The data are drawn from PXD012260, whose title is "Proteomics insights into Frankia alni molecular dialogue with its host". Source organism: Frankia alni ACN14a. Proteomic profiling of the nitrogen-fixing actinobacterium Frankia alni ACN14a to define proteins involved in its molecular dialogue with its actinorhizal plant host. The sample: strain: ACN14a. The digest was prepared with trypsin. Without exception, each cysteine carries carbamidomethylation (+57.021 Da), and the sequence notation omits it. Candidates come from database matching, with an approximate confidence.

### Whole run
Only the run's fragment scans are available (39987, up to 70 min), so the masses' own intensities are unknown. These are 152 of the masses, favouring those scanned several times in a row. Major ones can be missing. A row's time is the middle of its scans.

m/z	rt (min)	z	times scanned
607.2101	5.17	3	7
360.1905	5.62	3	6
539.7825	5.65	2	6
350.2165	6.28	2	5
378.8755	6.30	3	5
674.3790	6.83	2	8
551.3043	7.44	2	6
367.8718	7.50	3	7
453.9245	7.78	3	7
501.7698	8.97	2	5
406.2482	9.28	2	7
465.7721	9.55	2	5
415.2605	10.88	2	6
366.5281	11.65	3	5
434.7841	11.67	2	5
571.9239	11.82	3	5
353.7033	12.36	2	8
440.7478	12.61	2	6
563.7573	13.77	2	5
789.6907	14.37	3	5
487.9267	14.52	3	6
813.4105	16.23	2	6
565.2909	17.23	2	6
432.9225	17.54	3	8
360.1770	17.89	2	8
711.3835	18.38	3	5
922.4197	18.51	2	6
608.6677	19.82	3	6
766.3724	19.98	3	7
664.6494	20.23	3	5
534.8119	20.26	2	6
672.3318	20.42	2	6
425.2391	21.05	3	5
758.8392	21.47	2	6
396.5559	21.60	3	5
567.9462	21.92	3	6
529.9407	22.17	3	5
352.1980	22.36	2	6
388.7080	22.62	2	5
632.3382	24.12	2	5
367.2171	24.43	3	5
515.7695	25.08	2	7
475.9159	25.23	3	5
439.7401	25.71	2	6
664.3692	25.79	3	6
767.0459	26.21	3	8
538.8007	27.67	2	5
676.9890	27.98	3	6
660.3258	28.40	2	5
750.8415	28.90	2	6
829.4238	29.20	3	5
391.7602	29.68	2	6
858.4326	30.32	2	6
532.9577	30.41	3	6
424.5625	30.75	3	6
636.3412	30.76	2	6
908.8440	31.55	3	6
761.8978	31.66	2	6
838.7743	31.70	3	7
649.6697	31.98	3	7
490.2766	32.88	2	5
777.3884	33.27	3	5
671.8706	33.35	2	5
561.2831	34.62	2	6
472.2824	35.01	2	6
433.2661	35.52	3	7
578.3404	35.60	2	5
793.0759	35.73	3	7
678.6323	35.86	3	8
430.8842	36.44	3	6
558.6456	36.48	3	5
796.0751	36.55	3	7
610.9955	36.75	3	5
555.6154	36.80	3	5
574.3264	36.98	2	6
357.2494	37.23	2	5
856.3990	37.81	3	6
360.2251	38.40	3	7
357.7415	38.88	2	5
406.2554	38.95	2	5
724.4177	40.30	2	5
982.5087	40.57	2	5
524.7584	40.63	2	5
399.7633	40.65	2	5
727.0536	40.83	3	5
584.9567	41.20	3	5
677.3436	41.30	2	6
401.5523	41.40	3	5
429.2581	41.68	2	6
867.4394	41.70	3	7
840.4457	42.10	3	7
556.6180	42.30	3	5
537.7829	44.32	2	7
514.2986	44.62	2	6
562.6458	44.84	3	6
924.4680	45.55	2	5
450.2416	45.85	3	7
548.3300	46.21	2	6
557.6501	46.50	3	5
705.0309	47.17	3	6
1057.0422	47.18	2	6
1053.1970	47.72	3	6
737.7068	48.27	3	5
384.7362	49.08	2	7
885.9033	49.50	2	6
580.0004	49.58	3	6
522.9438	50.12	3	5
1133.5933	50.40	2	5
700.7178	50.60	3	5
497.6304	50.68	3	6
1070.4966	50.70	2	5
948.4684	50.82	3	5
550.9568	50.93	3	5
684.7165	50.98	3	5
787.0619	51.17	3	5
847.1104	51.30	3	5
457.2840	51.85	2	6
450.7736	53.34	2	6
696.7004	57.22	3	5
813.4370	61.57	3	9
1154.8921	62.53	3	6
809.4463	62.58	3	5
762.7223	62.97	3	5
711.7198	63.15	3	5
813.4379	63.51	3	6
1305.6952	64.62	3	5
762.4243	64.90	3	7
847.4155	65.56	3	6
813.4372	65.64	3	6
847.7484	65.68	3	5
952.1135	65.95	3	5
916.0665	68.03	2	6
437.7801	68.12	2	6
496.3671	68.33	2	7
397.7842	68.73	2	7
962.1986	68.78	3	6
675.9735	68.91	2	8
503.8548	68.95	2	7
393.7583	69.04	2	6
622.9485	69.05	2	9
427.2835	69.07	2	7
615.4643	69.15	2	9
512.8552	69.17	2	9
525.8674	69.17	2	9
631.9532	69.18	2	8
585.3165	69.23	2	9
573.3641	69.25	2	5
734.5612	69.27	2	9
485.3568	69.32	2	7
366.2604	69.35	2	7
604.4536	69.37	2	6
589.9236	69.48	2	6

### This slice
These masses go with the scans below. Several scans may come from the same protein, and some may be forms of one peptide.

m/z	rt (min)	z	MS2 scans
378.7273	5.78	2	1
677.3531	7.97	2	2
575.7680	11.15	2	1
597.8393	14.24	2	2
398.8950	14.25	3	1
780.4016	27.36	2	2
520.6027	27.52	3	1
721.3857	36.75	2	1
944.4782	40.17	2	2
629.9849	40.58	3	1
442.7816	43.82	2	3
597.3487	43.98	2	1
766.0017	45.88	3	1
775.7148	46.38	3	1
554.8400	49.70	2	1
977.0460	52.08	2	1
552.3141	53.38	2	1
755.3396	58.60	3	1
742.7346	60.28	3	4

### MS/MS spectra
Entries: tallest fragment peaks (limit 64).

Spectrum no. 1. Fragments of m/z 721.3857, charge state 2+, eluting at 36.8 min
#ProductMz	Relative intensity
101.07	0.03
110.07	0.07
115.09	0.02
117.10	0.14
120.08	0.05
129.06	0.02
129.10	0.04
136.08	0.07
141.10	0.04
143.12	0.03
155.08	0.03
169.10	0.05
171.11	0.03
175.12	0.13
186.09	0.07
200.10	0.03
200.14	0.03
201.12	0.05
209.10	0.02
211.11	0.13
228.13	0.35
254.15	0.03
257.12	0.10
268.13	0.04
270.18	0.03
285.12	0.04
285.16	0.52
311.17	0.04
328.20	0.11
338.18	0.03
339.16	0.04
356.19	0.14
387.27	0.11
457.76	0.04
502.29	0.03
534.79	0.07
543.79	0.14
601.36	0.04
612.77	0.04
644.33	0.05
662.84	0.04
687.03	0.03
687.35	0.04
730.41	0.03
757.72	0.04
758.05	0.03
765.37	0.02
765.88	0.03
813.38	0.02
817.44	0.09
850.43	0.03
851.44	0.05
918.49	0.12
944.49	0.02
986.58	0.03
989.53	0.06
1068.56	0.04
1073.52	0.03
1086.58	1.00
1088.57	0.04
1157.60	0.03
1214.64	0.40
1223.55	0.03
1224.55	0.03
Proposed peptides:
1. VQGAPATSEVDLVR | 0.99
Protein: RNA polymerase ECF-subfamily sigma factor (FRAAL3705, Q0RJG4)
Assignments:
imm Q	101.07
int. GA	129.06
int. AP-CO	141.10
int. AP	169.10
y1	175.12
int. QG	186.09
a2	200.14
b2-NH3	211.11
b2	228.13
int. QGA	257.12
b3-NH3	268.13
b3	285.16
a4	328.20
b4-H2O	338.18
b4-NH3	339.16
b4	356.19
y3	387.27
y4	502.29
y10-H2O²⁺	534.79
y10²⁺	543.79
y5	601.36
y13-H2O²⁺	662.84
y6	730.41
y7	817.44
y8	918.49
y9	989.53
y10-H2O	1068.56
y10	1086.58
y12	1214.64

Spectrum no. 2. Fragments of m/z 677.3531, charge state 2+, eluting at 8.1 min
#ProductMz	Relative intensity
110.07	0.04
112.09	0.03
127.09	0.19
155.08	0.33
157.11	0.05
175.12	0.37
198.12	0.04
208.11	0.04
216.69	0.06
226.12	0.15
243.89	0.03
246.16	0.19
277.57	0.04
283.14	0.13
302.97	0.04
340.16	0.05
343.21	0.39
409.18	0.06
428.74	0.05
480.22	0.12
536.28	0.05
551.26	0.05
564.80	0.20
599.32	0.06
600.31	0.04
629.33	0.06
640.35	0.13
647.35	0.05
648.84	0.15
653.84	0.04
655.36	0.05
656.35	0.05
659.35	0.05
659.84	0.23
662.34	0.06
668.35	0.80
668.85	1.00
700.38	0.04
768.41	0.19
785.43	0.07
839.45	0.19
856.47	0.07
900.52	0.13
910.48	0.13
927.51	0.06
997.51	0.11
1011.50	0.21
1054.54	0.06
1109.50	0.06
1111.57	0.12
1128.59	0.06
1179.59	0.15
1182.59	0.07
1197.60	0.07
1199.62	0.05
Proposed peptides:
1. GPAGGSAAGASARPAR | 0.99
Protein: Protein translocase subunit SecA (secA, Q0RR55)
Assignments:
imm R-NH3	112.09
a2	127.09
b2	155.08
y1-H2O	157.11
y1	175.12
a3	198.12
b3-H2O	208.11
b3	226.12
y2	246.16
b4	283.14
b5	340.16
y3	343.21
b6-H2O	409.18
y9²⁺	428.74
b7-H2O	480.22
y12²⁺	536.28
b8-H2O	551.26
y13²⁺	564.80
y14²⁺	600.31
y6-NH3	640.35
y15²⁺	648.84
precursor-H2O²⁺	668.35
precursor-NH3²⁺	668.85
y8-NH3	768.41
y8	785.43
y9-NH3	839.45
y9	856.47
y10-NH3	910.48
y10	927.51
y11-NH3	997.51
b13	1011.50
y12-NH3	1054.54
y13	1128.59
b15	1179.59
y14-NH3	1182.59
y14	1199.62

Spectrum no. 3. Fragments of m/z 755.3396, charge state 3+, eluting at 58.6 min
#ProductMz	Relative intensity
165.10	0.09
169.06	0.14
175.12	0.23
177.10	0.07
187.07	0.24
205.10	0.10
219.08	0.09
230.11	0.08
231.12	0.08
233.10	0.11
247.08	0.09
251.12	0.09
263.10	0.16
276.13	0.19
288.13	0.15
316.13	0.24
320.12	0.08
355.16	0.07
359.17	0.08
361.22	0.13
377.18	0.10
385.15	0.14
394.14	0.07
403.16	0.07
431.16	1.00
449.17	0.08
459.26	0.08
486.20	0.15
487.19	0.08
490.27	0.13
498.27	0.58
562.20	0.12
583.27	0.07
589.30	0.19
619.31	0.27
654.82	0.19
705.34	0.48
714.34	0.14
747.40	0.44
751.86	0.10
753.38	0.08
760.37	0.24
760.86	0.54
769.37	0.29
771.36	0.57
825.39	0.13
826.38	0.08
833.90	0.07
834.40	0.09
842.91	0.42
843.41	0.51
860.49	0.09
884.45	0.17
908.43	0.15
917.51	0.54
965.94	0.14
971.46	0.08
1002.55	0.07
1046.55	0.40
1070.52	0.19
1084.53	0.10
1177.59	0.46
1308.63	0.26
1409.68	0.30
Proposed peptides:
1. EGFDMFQTMMEGIKEESVR | 0.99
Protein: Protein translocase subunit SecA (secA, Q0RR55)
Assignments:
b2-H2O	169.06
y1	175.12
int. GF-CO	177.10
b2	187.07
int. GF	205.10
int. DM-CO	219.08
int. QT	230.11
int. TM	233.10
int. DM	247.08
int. FD	263.10
int. FQ	276.13
b3-H2O	316.13
int. GFD	320.12
int. FQT-H2O	359.17
y3	361.22
int. FQT	377.18
int. FDM	394.14
b4-H2O	431.16
b4	449.17
y8²⁺	459.26
b5-H2O	562.20
y10²⁺	589.30
y5	619.31
y11²⁺	654.82
y12²⁺	705.34
y6	747.40
y13-H2O²⁺	760.37
y13-NH3²⁺	760.86
y13²⁺	769.37
y14-H2O²⁺	833.90
y14-H2O²⁺ iso1	834.40
y14²⁺	842.91
y14²⁺ iso1	843.41
y7	860.49
y15²⁺	908.43
y8	917.51
y16²⁺	965.94
y9	1046.55
y10	1177.59
y11	1308.63
y12	1409.68

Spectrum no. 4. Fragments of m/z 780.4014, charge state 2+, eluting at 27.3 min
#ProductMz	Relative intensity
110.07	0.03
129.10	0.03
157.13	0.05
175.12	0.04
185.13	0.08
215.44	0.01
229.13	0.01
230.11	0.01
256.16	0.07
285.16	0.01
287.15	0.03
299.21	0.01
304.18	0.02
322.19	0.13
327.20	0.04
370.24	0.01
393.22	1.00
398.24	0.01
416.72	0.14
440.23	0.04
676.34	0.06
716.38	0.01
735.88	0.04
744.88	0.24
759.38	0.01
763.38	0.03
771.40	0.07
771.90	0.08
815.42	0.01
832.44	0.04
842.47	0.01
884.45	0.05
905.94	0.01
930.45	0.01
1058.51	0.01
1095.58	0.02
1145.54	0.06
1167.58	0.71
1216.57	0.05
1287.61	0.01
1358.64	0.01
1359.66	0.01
Proposed peptides:
1. ALAAASQDRPADFRA | 0.99
Protein: Pyrroline-5-carboxylate reductase catalytic N-terminal domain-containing protein (FRAAL3018, Q0RLE2)
Assignments:
a2	157.13
b2	185.13
y2-NH3	229.13
int. AAS	230.11
b3	256.16
a4	299.21
int. FR	304.18
b4	327.20
a5	370.24
y3	393.22
b5	398.24
y7²⁺	416.72
int. DRPA	440.23
y6	676.34
b14²⁺	735.88
y14²⁺	744.88
precursor-H2O²⁺	771.40
precursor-H2O²⁺ iso1	771.90
y7-NH3	815.42
y7	832.44
b9	884.45
y8-NH3	930.45
y9-NH3	1058.51
y10-NH3	1145.54
b12	1167.58
y11-NH3	1216.57
y12-NH3	1287.61
y13-NH3	1358.64

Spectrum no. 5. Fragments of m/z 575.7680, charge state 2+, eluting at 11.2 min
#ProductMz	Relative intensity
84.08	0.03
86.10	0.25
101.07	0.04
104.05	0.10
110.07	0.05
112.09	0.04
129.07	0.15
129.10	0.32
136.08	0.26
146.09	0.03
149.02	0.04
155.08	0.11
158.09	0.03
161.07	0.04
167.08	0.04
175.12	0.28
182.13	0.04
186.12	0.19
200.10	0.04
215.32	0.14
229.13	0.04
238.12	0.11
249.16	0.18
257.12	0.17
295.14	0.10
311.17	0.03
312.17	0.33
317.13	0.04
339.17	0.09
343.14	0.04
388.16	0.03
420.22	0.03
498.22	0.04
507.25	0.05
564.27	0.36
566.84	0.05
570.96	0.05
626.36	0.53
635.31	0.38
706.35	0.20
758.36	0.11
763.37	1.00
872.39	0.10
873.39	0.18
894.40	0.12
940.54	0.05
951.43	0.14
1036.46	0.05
Proposed peptides:
1. GAAGMGAAGSGSTR | 0.99
Protein: RNA polymerase ECF-subfamily sigma factor (FRAAL3705, Q0RJG4)
Assignments:
a2	101.07
imm M	104.05
imm R-NH3	112.09
b2	129.07
y1-NH3	158.09
y1	175.12
b3	200.10
a4	229.13
b4	257.12
int. AGMG	317.13
b5	388.16
y4	420.22
b7-H2O	498.22
y5	507.25
y6	564.27
y7	635.31
y8	706.35
y9	763.37
y10	894.40
y11	951.43

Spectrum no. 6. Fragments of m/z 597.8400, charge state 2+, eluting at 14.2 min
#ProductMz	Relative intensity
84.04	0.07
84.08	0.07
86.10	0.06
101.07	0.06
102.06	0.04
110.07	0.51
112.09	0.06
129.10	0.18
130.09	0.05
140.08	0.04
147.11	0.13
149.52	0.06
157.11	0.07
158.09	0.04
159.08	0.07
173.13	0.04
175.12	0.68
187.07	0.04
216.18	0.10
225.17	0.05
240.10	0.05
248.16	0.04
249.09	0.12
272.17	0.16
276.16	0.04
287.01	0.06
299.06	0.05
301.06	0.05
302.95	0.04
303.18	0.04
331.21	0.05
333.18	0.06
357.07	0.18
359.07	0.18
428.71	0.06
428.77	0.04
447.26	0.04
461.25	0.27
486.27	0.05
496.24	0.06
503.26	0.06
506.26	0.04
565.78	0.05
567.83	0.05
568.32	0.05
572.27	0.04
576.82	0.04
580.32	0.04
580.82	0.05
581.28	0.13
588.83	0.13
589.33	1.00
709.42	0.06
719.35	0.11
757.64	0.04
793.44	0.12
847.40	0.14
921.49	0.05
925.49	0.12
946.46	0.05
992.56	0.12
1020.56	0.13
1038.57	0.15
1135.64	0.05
Proposed peptides:
1. RLSELGHQVR | 0.99
Protein: Pyrroline-5-carboxylate reductase catalytic N-terminal domain-containing protein (FRAAL3018, Q0RLE2)
Assignments:
imm E-H2O	84.04
imm L/I	86.10
imm Q	101.07
imm E	102.06
imm H	110.07
imm R-NH3	112.09
y1-H2O	157.11
y1-NH3	158.09
y1	175.12
b8²⁺	461.25
b4	486.27
precursor-H2O²⁺	588.83
precursor-NH3²⁺	589.33
y6	709.42
b7	793.44
b8	921.49
y8	925.49
b9	1020.56
y9	1038.57

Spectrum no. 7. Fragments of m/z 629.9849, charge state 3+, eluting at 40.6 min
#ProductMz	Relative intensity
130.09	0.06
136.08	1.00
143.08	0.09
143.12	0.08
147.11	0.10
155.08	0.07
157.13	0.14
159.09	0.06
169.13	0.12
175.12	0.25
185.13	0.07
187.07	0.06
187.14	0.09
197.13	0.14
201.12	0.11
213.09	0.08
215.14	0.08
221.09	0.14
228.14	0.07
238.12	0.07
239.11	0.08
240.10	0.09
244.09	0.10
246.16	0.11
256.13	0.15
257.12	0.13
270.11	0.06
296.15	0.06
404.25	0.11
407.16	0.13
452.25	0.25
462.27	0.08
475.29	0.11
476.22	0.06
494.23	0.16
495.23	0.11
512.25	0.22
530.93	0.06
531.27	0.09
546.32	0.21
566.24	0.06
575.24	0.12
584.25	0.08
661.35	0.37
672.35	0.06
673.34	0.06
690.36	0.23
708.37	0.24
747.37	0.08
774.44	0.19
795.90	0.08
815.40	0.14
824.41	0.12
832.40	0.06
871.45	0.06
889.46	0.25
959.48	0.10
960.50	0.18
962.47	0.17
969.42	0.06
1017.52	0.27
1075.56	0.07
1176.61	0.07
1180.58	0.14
Proposed peptides:
1. QQPGTPVYGADLDAAGTVK | 0.99
Protein: Pyrroline-5-carboxylate reductase catalytic N-terminal domain-containing protein (FRAAL3018, Q0RLE2)
Assignments:
y1-NH3	130.09
imm Y	136.08
y1	147.11
int. PG	155.08
int. PV-CO	169.13
int. AD	187.07
int. PV	197.13
int. TV	201.12
int. YG	221.09
int. PGT-H2O	238.12
b2-H2O	239.11
b2-NH3	240.10
int. GAD	244.09
int. PGT	256.13
b2	257.12
y4	404.25
int. YGAD	407.16
int. PGTPV	452.25
b5-H2O	494.23
b5	512.25
y6	546.32
y7	661.35
b7-H2O	690.36
b7	708.37
y8	774.44
y9-H2O	871.45
y9	889.46
y10	960.50
y11	1017.52
y12	1180.58
Probable co-eluting peptide: AAVGPDTTTLFTHDTVSR (3+, m/z 630.32): b2 143.08, y1 175.12, y4 462.27, y7 815.40, y8 962.47, y9 1075.56

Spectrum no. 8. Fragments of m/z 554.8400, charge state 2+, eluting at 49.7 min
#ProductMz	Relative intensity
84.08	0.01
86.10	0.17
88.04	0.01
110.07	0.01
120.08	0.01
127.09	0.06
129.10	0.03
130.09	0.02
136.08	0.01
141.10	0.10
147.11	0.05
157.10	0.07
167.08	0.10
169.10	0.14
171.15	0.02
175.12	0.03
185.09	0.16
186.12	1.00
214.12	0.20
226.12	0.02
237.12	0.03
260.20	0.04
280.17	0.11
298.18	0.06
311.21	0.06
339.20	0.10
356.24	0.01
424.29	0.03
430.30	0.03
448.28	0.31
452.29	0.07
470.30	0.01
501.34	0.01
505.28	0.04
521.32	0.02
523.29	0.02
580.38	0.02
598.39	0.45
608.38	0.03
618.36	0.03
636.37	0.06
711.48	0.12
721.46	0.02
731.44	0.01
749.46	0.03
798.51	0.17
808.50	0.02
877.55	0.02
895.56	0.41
Proposed peptides:
1. NVPSLPAGILK | 0.99
Protein: Pyrroline-5-carboxylate reductase catalytic N-terminal domain-containing protein (FRAAL3018, Q0RLE2)
Assignments:
imm K-NH3	84.08
imm L/I	86.10
y1-H2O	129.10
y1-NH3	130.09
int. PA-CO	141.10
y1	147.11
int. PS-CO	157.10
int. PS-H2O	167.08
int. PA	169.10
int. PS	185.09
a2	186.12
b2	214.12
int. PAG	226.12
y2	260.20
int. PSL-H2O	280.17
int. PSL	298.18
int. LPAG	339.20
y7²⁺	356.24
y4	430.30
y9²⁺	448.28
int. PAGIL	452.29
y5	501.34
int. PSLPAG	523.29
y6	598.39
y7	711.48
y8	798.51
y9-H2O	877.55
y9	895.56

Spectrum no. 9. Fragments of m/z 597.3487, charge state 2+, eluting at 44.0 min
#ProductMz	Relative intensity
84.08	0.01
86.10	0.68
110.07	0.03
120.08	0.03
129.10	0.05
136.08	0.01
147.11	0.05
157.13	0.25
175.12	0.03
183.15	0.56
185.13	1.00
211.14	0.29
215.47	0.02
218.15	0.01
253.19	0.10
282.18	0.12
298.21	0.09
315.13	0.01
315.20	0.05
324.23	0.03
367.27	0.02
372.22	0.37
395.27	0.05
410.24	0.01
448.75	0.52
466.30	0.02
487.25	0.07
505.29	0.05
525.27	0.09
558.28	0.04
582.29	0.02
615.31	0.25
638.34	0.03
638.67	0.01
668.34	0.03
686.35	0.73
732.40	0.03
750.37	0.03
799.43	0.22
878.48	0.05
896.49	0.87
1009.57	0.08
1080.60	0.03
Proposed peptides:
1. IALPIAGADGPAK | 0.99
Protein: Pyrroline-5-carboxylate reductase catalytic N-terminal domain-containing protein (FRAAL3018, Q0RLE2)
Assignments:
imm K-NH3	84.08
imm L/I	86.10
y1-H2O	129.10
y1	147.11
a2	157.13
int. LP-CO	183.15
b2	185.13
int. LP	211.14
y2	218.15
int. ALP	282.18
b3	298.21
int. AGAD	315.13
y3	315.20
int. LPI	324.23
a4	367.27
y4	372.22
b4	395.27
int. PIAGA	410.24
y10²⁺	448.75
y5	487.25
y11²⁺	505.29
int. PIAGAD	525.27
y6	558.28
y7	615.31
y8-H2O	668.34
y8	686.35
y9	799.43
y10-H2O	878.48
y10	896.49
y11	1009.57
y12	1080.60

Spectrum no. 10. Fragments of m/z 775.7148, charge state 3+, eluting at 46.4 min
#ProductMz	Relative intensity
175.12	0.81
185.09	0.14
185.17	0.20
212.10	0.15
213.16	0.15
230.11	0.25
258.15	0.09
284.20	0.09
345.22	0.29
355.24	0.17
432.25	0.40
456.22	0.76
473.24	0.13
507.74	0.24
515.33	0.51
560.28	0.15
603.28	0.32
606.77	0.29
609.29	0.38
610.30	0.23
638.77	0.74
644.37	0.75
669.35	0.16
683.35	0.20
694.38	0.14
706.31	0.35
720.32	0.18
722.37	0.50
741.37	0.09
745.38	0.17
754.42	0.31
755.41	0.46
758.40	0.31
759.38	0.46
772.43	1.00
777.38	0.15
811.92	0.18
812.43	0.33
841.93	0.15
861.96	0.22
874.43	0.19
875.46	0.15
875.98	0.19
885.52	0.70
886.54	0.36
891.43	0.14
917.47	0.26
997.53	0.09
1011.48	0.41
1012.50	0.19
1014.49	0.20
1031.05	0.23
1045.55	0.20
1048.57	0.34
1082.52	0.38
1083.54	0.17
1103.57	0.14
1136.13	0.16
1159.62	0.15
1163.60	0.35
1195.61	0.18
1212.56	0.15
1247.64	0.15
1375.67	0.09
Proposed peptides:
1. WREHLYEM(ox)DYLQEGIGLR as its M+1 isotope | 0.99
Protein: Protein translocase subunit SecA (secA, Q0RR55)
Assignments:
y1	175.12
int. IGL	284.20
y3	345.22
b7²⁺	507.74
y5	515.33
b4	609.29
b9²⁺	638.77
y6	644.37
a5	694.38
b10²⁺	720.32
b5	722.37
y7-H2O	754.42
y7-NH3	755.41
y7	772.43
y8	885.52
b7	1014.49
y9	1048.57
y10	1163.60

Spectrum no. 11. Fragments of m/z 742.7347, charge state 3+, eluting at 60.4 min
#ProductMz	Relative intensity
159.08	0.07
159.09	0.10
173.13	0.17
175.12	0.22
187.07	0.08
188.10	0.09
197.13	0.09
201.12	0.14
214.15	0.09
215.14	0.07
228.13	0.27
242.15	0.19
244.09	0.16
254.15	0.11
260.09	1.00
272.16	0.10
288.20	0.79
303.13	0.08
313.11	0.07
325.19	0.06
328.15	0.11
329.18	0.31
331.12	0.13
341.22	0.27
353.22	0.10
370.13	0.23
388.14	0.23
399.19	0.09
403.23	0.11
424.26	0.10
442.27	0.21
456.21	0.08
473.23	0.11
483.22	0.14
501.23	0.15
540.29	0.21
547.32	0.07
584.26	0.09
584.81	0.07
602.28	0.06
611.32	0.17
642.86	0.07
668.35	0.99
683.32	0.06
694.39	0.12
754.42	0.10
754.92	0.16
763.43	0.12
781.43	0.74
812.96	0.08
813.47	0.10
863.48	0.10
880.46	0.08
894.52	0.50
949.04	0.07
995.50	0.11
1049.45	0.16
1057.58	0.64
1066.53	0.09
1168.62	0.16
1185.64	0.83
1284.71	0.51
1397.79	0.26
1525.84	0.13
Proposed peptides: none found

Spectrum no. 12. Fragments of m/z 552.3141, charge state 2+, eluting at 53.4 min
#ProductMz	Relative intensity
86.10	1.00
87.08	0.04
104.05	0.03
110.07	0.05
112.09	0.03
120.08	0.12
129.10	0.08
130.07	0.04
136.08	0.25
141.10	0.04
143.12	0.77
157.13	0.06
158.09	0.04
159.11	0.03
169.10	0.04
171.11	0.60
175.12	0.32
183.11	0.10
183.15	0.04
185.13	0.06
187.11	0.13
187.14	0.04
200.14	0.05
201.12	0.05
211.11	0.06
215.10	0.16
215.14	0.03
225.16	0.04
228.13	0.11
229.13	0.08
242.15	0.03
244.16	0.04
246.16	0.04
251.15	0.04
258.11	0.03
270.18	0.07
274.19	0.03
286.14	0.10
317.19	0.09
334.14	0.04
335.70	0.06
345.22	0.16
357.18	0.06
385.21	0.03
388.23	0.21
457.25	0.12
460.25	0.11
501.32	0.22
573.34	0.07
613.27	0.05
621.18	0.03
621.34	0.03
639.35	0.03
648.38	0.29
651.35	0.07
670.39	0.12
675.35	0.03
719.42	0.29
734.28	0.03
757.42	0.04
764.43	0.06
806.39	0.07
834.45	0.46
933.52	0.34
Proposed peptides:
1. AVVDAFLAAAR | 0.99
Protein: RNA polymerase ECF-subfamily sigma factor (FRAAL3705, Q0RJG4)
Assignments:
imm L/I	86.10
imm R-NH3	112.09
imm F	120.08
a2	143.12
int. LA-CO	157.13
y1-NH3	158.09
b2	171.11
y1	175.12
int. LA	185.13
int. VD-CO	187.11
int. VD	215.10
y2-NH3	229.13
y2	246.16
b3	270.18
int. VDA	286.14
y3	317.19
int. DAF	334.14
b4	385.21
y4	388.23
y5	501.32
y6	648.38
y7	719.42
y8	834.45
y9	933.52

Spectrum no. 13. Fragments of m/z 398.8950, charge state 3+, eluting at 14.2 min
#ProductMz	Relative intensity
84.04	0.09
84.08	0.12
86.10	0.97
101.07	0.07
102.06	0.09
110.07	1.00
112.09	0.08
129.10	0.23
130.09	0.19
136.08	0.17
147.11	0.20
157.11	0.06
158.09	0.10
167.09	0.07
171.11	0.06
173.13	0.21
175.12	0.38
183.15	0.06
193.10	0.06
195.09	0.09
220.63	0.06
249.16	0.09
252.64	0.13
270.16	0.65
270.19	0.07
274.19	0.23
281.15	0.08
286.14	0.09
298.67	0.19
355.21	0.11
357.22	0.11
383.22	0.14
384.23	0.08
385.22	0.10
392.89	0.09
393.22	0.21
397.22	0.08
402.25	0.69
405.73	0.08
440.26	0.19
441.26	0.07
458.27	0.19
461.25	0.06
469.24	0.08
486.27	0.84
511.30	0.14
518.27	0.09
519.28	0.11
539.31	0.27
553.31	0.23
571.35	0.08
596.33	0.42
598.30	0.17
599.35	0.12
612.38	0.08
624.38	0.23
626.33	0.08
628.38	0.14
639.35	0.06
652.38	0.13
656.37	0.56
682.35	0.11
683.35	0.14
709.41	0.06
Same neutral mass as scan 6, at another charge and at about the same time. The peaks in common include that scan's b4, b8²⁺, y1 and y6.
Proposed peptides:
1. RLSELGHQVR | 0.99
Protein: Pyrroline-5-carboxylate reductase catalytic N-terminal domain-containing protein (FRAAL3018, Q0RLE2)
Assignments:
imm E-H2O	84.04
imm L/I	86.10
imm Q	101.07
imm E	102.06
imm H	110.07
imm R-NH3	112.09
y1-H2O	157.11
y1-NH3	158.09
int. GH-CO	167.09
int. LG	171.11
y1	175.12
int. GH	195.09
y4²⁺	270.16
b2	270.19
y2	274.19
y5²⁺	298.67
y6²⁺	355.21
b3	357.22
y3-H2O	384.23
y3-NH3	385.22
precursor-H2O³⁺	392.89
precursor-NH3³⁺	393.22
b7²⁺	397.22
y3	402.25
a4	458.27
b8²⁺	461.25
b4-NH3	469.24
b4	486.27
y4	539.31
a5	571.35
y5	596.33
b5	599.35
a6	628.38
b6-NH3	639.35
b6	656.37
y6	709.41

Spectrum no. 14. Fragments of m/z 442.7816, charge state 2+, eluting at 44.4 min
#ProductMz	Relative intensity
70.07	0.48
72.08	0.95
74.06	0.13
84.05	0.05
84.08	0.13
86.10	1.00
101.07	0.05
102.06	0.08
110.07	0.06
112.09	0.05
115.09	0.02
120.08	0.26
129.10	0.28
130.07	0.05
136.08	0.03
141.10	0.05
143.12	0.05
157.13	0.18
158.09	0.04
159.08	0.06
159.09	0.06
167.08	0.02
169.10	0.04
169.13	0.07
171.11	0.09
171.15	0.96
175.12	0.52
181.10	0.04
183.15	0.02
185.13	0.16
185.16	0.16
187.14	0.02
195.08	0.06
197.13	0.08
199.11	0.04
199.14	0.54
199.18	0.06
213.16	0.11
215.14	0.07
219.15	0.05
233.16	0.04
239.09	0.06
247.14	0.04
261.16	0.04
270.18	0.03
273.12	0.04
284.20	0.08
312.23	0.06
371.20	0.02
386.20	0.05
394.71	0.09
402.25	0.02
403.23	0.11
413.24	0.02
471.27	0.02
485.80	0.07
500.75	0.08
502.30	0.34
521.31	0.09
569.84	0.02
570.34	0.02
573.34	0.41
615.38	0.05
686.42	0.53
Proposed peptides:
1. VVLAVLDR | 0.99
Protein: Protein translocase subunit SecA (secA, Q0RR55)
Assignments:
imm V	72.08
imm L/I	86.10
imm R-NH3	112.09
int. AV-CO	143.12
int. LA-CO	157.13
y1-NH3	158.09
int. AV	171.11
a2	171.15
y1	175.12
int. LA	185.13
int. VL-CO	185.16
b2	199.14
int. VL	213.16
y2-NH3	273.12
int. VLA	284.20
b3	312.23
y3-NH3	386.20
y3	403.23
y4	502.30
y5	573.34
y6	686.42

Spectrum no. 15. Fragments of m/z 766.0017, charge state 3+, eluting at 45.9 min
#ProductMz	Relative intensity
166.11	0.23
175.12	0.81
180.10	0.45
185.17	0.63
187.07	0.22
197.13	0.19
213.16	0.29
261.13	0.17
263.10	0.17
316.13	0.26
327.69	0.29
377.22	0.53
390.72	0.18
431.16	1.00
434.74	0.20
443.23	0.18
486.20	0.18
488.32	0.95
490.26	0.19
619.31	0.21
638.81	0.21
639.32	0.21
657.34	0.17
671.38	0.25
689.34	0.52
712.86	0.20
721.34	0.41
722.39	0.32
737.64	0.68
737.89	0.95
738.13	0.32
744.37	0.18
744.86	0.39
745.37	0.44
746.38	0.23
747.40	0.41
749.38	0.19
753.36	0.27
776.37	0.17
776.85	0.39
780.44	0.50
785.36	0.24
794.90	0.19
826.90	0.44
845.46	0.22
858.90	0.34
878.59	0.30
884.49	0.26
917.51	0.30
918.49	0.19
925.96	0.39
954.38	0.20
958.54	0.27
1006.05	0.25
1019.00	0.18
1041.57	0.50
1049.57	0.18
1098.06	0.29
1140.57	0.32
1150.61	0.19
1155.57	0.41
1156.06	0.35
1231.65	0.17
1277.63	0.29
Compared with scan 3, this peptide measures about 31.99 Da heavier. Shared peaks include that scan's b2, y1, y5, y6 and y8. Moved by the same mass, divided by the ion's charge: that scan's y12²⁺ to 721.34, y13²⁺ to 785.36, y14²⁺ to 858.90.
Proposed peptides:
1. EGFDMFQTM(ox)M(ox)EGIKEESVR | 0.99
Protein: Protein translocase subunit SecA (secA, Q0RR55)
Assignments:
y1	175.12
b2	187.07
b3-H2O	316.13
b4-H2O	431.16
y4	490.26
y5	619.31
y12-CH4SO²⁺	689.34
y12²⁺	721.34
y6	747.40
y13-H2O²⁺	776.37
y13-NH3²⁺	776.85
y13²⁺	785.36
y14-CH4SO²⁺	826.90
y14²⁺	858.90
y8	917.51

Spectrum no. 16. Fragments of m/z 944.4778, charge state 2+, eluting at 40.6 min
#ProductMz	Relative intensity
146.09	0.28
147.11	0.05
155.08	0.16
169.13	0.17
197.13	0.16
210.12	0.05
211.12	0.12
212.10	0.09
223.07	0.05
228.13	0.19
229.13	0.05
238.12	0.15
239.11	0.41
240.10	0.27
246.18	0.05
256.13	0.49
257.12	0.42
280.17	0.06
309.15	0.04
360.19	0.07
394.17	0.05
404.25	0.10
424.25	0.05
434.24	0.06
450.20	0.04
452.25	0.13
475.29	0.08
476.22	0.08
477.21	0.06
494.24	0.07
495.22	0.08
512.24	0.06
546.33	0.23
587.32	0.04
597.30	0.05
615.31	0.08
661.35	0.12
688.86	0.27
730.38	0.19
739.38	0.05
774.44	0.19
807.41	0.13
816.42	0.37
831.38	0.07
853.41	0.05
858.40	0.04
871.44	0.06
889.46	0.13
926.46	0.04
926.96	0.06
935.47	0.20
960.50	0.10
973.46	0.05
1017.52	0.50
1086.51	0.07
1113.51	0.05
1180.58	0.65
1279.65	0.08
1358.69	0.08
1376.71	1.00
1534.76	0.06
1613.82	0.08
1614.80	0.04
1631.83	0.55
The same neutral mass as scan 7, in a different charge state and at about the same time. The peaks in common include that scan's y4, y6, y7, y8, y9, y10, y11 and y12.
Proposed peptides:
1. QQPGTPVYGADLDAAGTVK | 0.99
Protein: Pyrroline-5-carboxylate reductase catalytic N-terminal domain-containing protein (FRAAL3018, Q0RLE2)
Assignments:
y1	147.11
int. PG	155.08
int. PV-CO	169.13
int. PV	197.13
a2	229.13
int. PGT-H2O	238.12
b2-H2O	239.11
b2-NH3	240.10
y2	246.18
int. PGT	256.13
b2	257.12
int. PVY	360.19
b4-NH3	394.17
y4	404.25
int. PGTPV	452.25
y5	475.29
b5-H2O	494.24
b5-NH3	495.22
b5	512.24
y6	546.33
int. PGTPVY	615.31
y7	661.35
y14²⁺	688.86
y15-H2O²⁺	730.38
y15²⁺	739.38
y8	774.44
y17-H2O²⁺	807.41
y17²⁺	816.42
b8-H2O	853.41
b8	871.44
y9	889.46
precursor-H2O²⁺	935.47
y10	960.50
y11	1017.52
y12	1180.58
y13	1279.65
y14-H2O	1358.69
y14	1376.71
y16	1534.76
y17-H2O	1613.82
y17-NH3	1614.80
y17	1631.83

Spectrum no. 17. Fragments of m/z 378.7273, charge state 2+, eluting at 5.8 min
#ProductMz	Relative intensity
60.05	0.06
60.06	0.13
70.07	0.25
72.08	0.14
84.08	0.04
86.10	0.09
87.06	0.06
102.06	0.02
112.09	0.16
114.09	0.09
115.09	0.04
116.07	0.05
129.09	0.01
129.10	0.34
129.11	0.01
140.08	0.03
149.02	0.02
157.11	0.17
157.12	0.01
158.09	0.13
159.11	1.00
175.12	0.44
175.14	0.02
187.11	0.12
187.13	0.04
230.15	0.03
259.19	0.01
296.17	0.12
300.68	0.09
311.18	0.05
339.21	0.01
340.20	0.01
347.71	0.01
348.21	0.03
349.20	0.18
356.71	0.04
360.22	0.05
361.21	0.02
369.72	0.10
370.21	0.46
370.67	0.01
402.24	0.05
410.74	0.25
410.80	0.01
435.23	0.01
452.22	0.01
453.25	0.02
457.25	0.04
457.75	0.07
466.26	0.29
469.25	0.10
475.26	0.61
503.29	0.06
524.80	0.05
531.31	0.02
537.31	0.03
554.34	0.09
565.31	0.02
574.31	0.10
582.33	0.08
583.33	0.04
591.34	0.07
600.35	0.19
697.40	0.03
Proposed peptides:
1. RPTGGLR | 0.99
Protein: Protein translocase subunit SecA (secA, Q0RR55)
Assignments:
imm P	70.07
imm L/I	86.10
imm R-NH3	112.09
a1	129.11
y1-H2O	157.11
y1-NH3	158.09
y1	175.12
y6²⁺	300.68
precursor-H2O²⁺	369.72
precursor-NH3²⁺	370.21
y4	402.24
b5-NH3	452.22
b5	469.25
y5	503.29
a6	554.34
b6-NH3	565.31
b6	582.33
y6	600.35

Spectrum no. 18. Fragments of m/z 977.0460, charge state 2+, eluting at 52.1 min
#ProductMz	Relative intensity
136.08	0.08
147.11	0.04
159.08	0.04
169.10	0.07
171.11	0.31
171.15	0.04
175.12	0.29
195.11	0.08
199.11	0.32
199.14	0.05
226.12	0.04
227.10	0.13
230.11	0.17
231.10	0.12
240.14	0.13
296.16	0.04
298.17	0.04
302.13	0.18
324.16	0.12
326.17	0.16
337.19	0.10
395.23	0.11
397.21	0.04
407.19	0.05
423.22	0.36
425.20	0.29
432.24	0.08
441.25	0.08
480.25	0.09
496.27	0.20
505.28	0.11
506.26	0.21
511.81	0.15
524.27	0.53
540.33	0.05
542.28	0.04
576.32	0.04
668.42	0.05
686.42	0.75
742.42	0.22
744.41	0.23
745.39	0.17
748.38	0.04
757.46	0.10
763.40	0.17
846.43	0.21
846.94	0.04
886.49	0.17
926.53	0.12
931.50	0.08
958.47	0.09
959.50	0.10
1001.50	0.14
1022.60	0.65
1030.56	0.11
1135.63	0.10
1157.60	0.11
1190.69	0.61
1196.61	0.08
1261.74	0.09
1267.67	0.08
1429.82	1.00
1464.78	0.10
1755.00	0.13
Proposed peptides:
1. TPPEVPAAPAPPAAPPVFVK | 0.99
Protein: Protein translocase subunit SecA (secA, Q0RR55)
Assignments:
y1	147.11
int. PA	169.10
a2	171.11
int. PP	195.11
b2	199.11
int. PE	227.10
int. PAA	240.14
b3	296.16
int. PPE	324.16
int. PEV	326.17
int. PAAP	337.19
a4	397.21
b4-H2O	407.19
int. PPEV	423.22
b4	425.20
int. PPVF	441.25
int. PAAPAP	505.28
b5-H2O	506.26
y10²⁺	511.81
b5	524.27
y6	686.42
b8-H2O	745.39
y7	757.46
b8	763.40
y19²⁺	926.53
b10	931.50
y10	1022.60
y12	1190.69
b13	1196.61
y13	1261.74
b14	1267.67
y15	1429.82
y18	1755.00

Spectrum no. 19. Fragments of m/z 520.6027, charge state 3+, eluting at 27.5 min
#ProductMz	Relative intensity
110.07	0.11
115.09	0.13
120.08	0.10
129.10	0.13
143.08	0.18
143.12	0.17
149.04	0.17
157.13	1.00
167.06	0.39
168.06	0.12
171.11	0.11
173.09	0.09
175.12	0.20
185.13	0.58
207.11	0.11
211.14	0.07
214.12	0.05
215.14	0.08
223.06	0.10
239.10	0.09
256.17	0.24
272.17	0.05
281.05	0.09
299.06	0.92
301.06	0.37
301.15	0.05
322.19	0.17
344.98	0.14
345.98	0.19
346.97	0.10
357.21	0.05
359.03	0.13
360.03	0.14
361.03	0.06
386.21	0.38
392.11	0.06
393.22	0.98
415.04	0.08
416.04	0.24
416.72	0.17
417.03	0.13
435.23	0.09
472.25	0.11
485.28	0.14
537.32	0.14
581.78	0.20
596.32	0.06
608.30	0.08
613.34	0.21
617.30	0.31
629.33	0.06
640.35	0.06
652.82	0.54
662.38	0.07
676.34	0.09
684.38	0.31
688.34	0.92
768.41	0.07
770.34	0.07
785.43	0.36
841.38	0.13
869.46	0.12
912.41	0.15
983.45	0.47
The same neutral mass as scan 4, in a different charge state and at about the same time. The peaks in common include scan 4's b2, b3, y3, y6 and y7²⁺.
Proposed peptides:
1. ALAAASQDRPADFRA | 0.99
Protein: Pyrroline-5-carboxylate reductase catalytic N-terminal domain-containing protein (FRAAL3018, Q0RLE2)
Assignments:
imm F	120.08
a2	157.13
b2	185.13
int. AAA	214.12
b3	256.17
int. AAAS	301.15
y3	393.22
y7²⁺	416.72
y10²⁺	581.78
y11²⁺	617.30
y12²⁺	652.82
y6	676.34
y13²⁺	688.34
Probable co-eluting peptide: AALTAQVPGGR (2+, m/z 520.80): b2 143.08, y1 175.12, b4 357.21, y4 386.21, y5 485.28, y6 613.34, y7 684.38, y8 785.43

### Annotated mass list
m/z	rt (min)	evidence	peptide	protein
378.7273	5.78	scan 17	RPTGGLR	secA
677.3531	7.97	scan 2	GPAGGSAAGASARPAR	secA
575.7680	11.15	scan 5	GAAGMGAAGSGSTR	RNA polymerase ECF-subfamily sigma factor (Q0RJG4)
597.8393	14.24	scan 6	RLSELGHQVR	Pyrroline-5-carboxylate reductase catalytic N-terminal domain-containing protein (Q0RLE2)
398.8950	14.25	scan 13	RLSELGHQVR	Pyrroline-5-carboxylate reductase catalytic N-terminal domain-containing protein (Q0RLE2)
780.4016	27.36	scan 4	ALAAASQDRPADFRA	Pyrroline-5-carboxylate reductase catalytic N-terminal domain-containing protein (Q0RLE2)
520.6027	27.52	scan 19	ALAAASQDRPADFRA	Pyrroline-5-carboxylate reductase catalytic N-terminal domain-containing protein (Q0RLE2)
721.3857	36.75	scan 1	VQGAPATSEVDLVR	RNA polymerase ECF-subfamily sigma factor (Q0RJG4)
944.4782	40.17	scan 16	QQPGTPVYGADLDAAGTVK	Pyrroline-5-carboxylate reductase catalytic N-terminal domain-containing protein (Q0RLE2)
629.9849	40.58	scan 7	QQPGTPVYGADLDAAGTVK	Pyrroline-5-carboxylate reductase catalytic N-terminal domain-containing protein (Q0RLE2)
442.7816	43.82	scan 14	VVLAVLDR	secA
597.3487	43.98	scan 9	IALPIAGADGPAK	Pyrroline-5-carboxylate reductase catalytic N-terminal domain-containing protein (Q0RLE2)
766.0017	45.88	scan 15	EGFDMFQTM(ox)M(ox)EGIKEESVR	secA
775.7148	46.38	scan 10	WREHLYEM(ox)DYLQEGIGLR as its M+1 isotope	secA
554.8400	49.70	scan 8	NVPSLPAGILK	Pyrroline-5-carboxylate reductase catalytic N-terminal domain-containing protein (Q0RLE2)
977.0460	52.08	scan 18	TPPEVPAAPAPPAAPPVFVK	secA
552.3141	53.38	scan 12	AVVDAFLAAAR	RNA polymerase ECF-subfamily sigma factor (Q0RJG4)
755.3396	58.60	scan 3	EGFDMFQTMMEGIKEESVR	secA
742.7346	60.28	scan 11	not assigned	-

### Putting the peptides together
- Scans 1, 5 and 12: 3 peptides of RNA polymerase ECF-subfamily sigma factor (FRAAL3705, Q0RJG4). These scans cover residues 195-208, 211-221 and 243-256 of its 328 residues.
- Scans 2, 3, 10, 14, 15, 17 and 18: 6 peptides of Protein translocase subunit SecA (secA, Q0RR55). These scans cover residues 764-771, 773-790, 804-822, 880-899, 905-911 and 945-960 of its 987 residues.
- Scans 4, 6, 7, 8, 9, 13, 16 and 19: 5 peptides of Pyrroline-5-carboxylate reductase catalytic N-terminal domain-containing protein (FRAAL3018, Q0RLE2). These scans cover residues 29-38, 80-90, 159-171 and 197-230 of its 230 residues.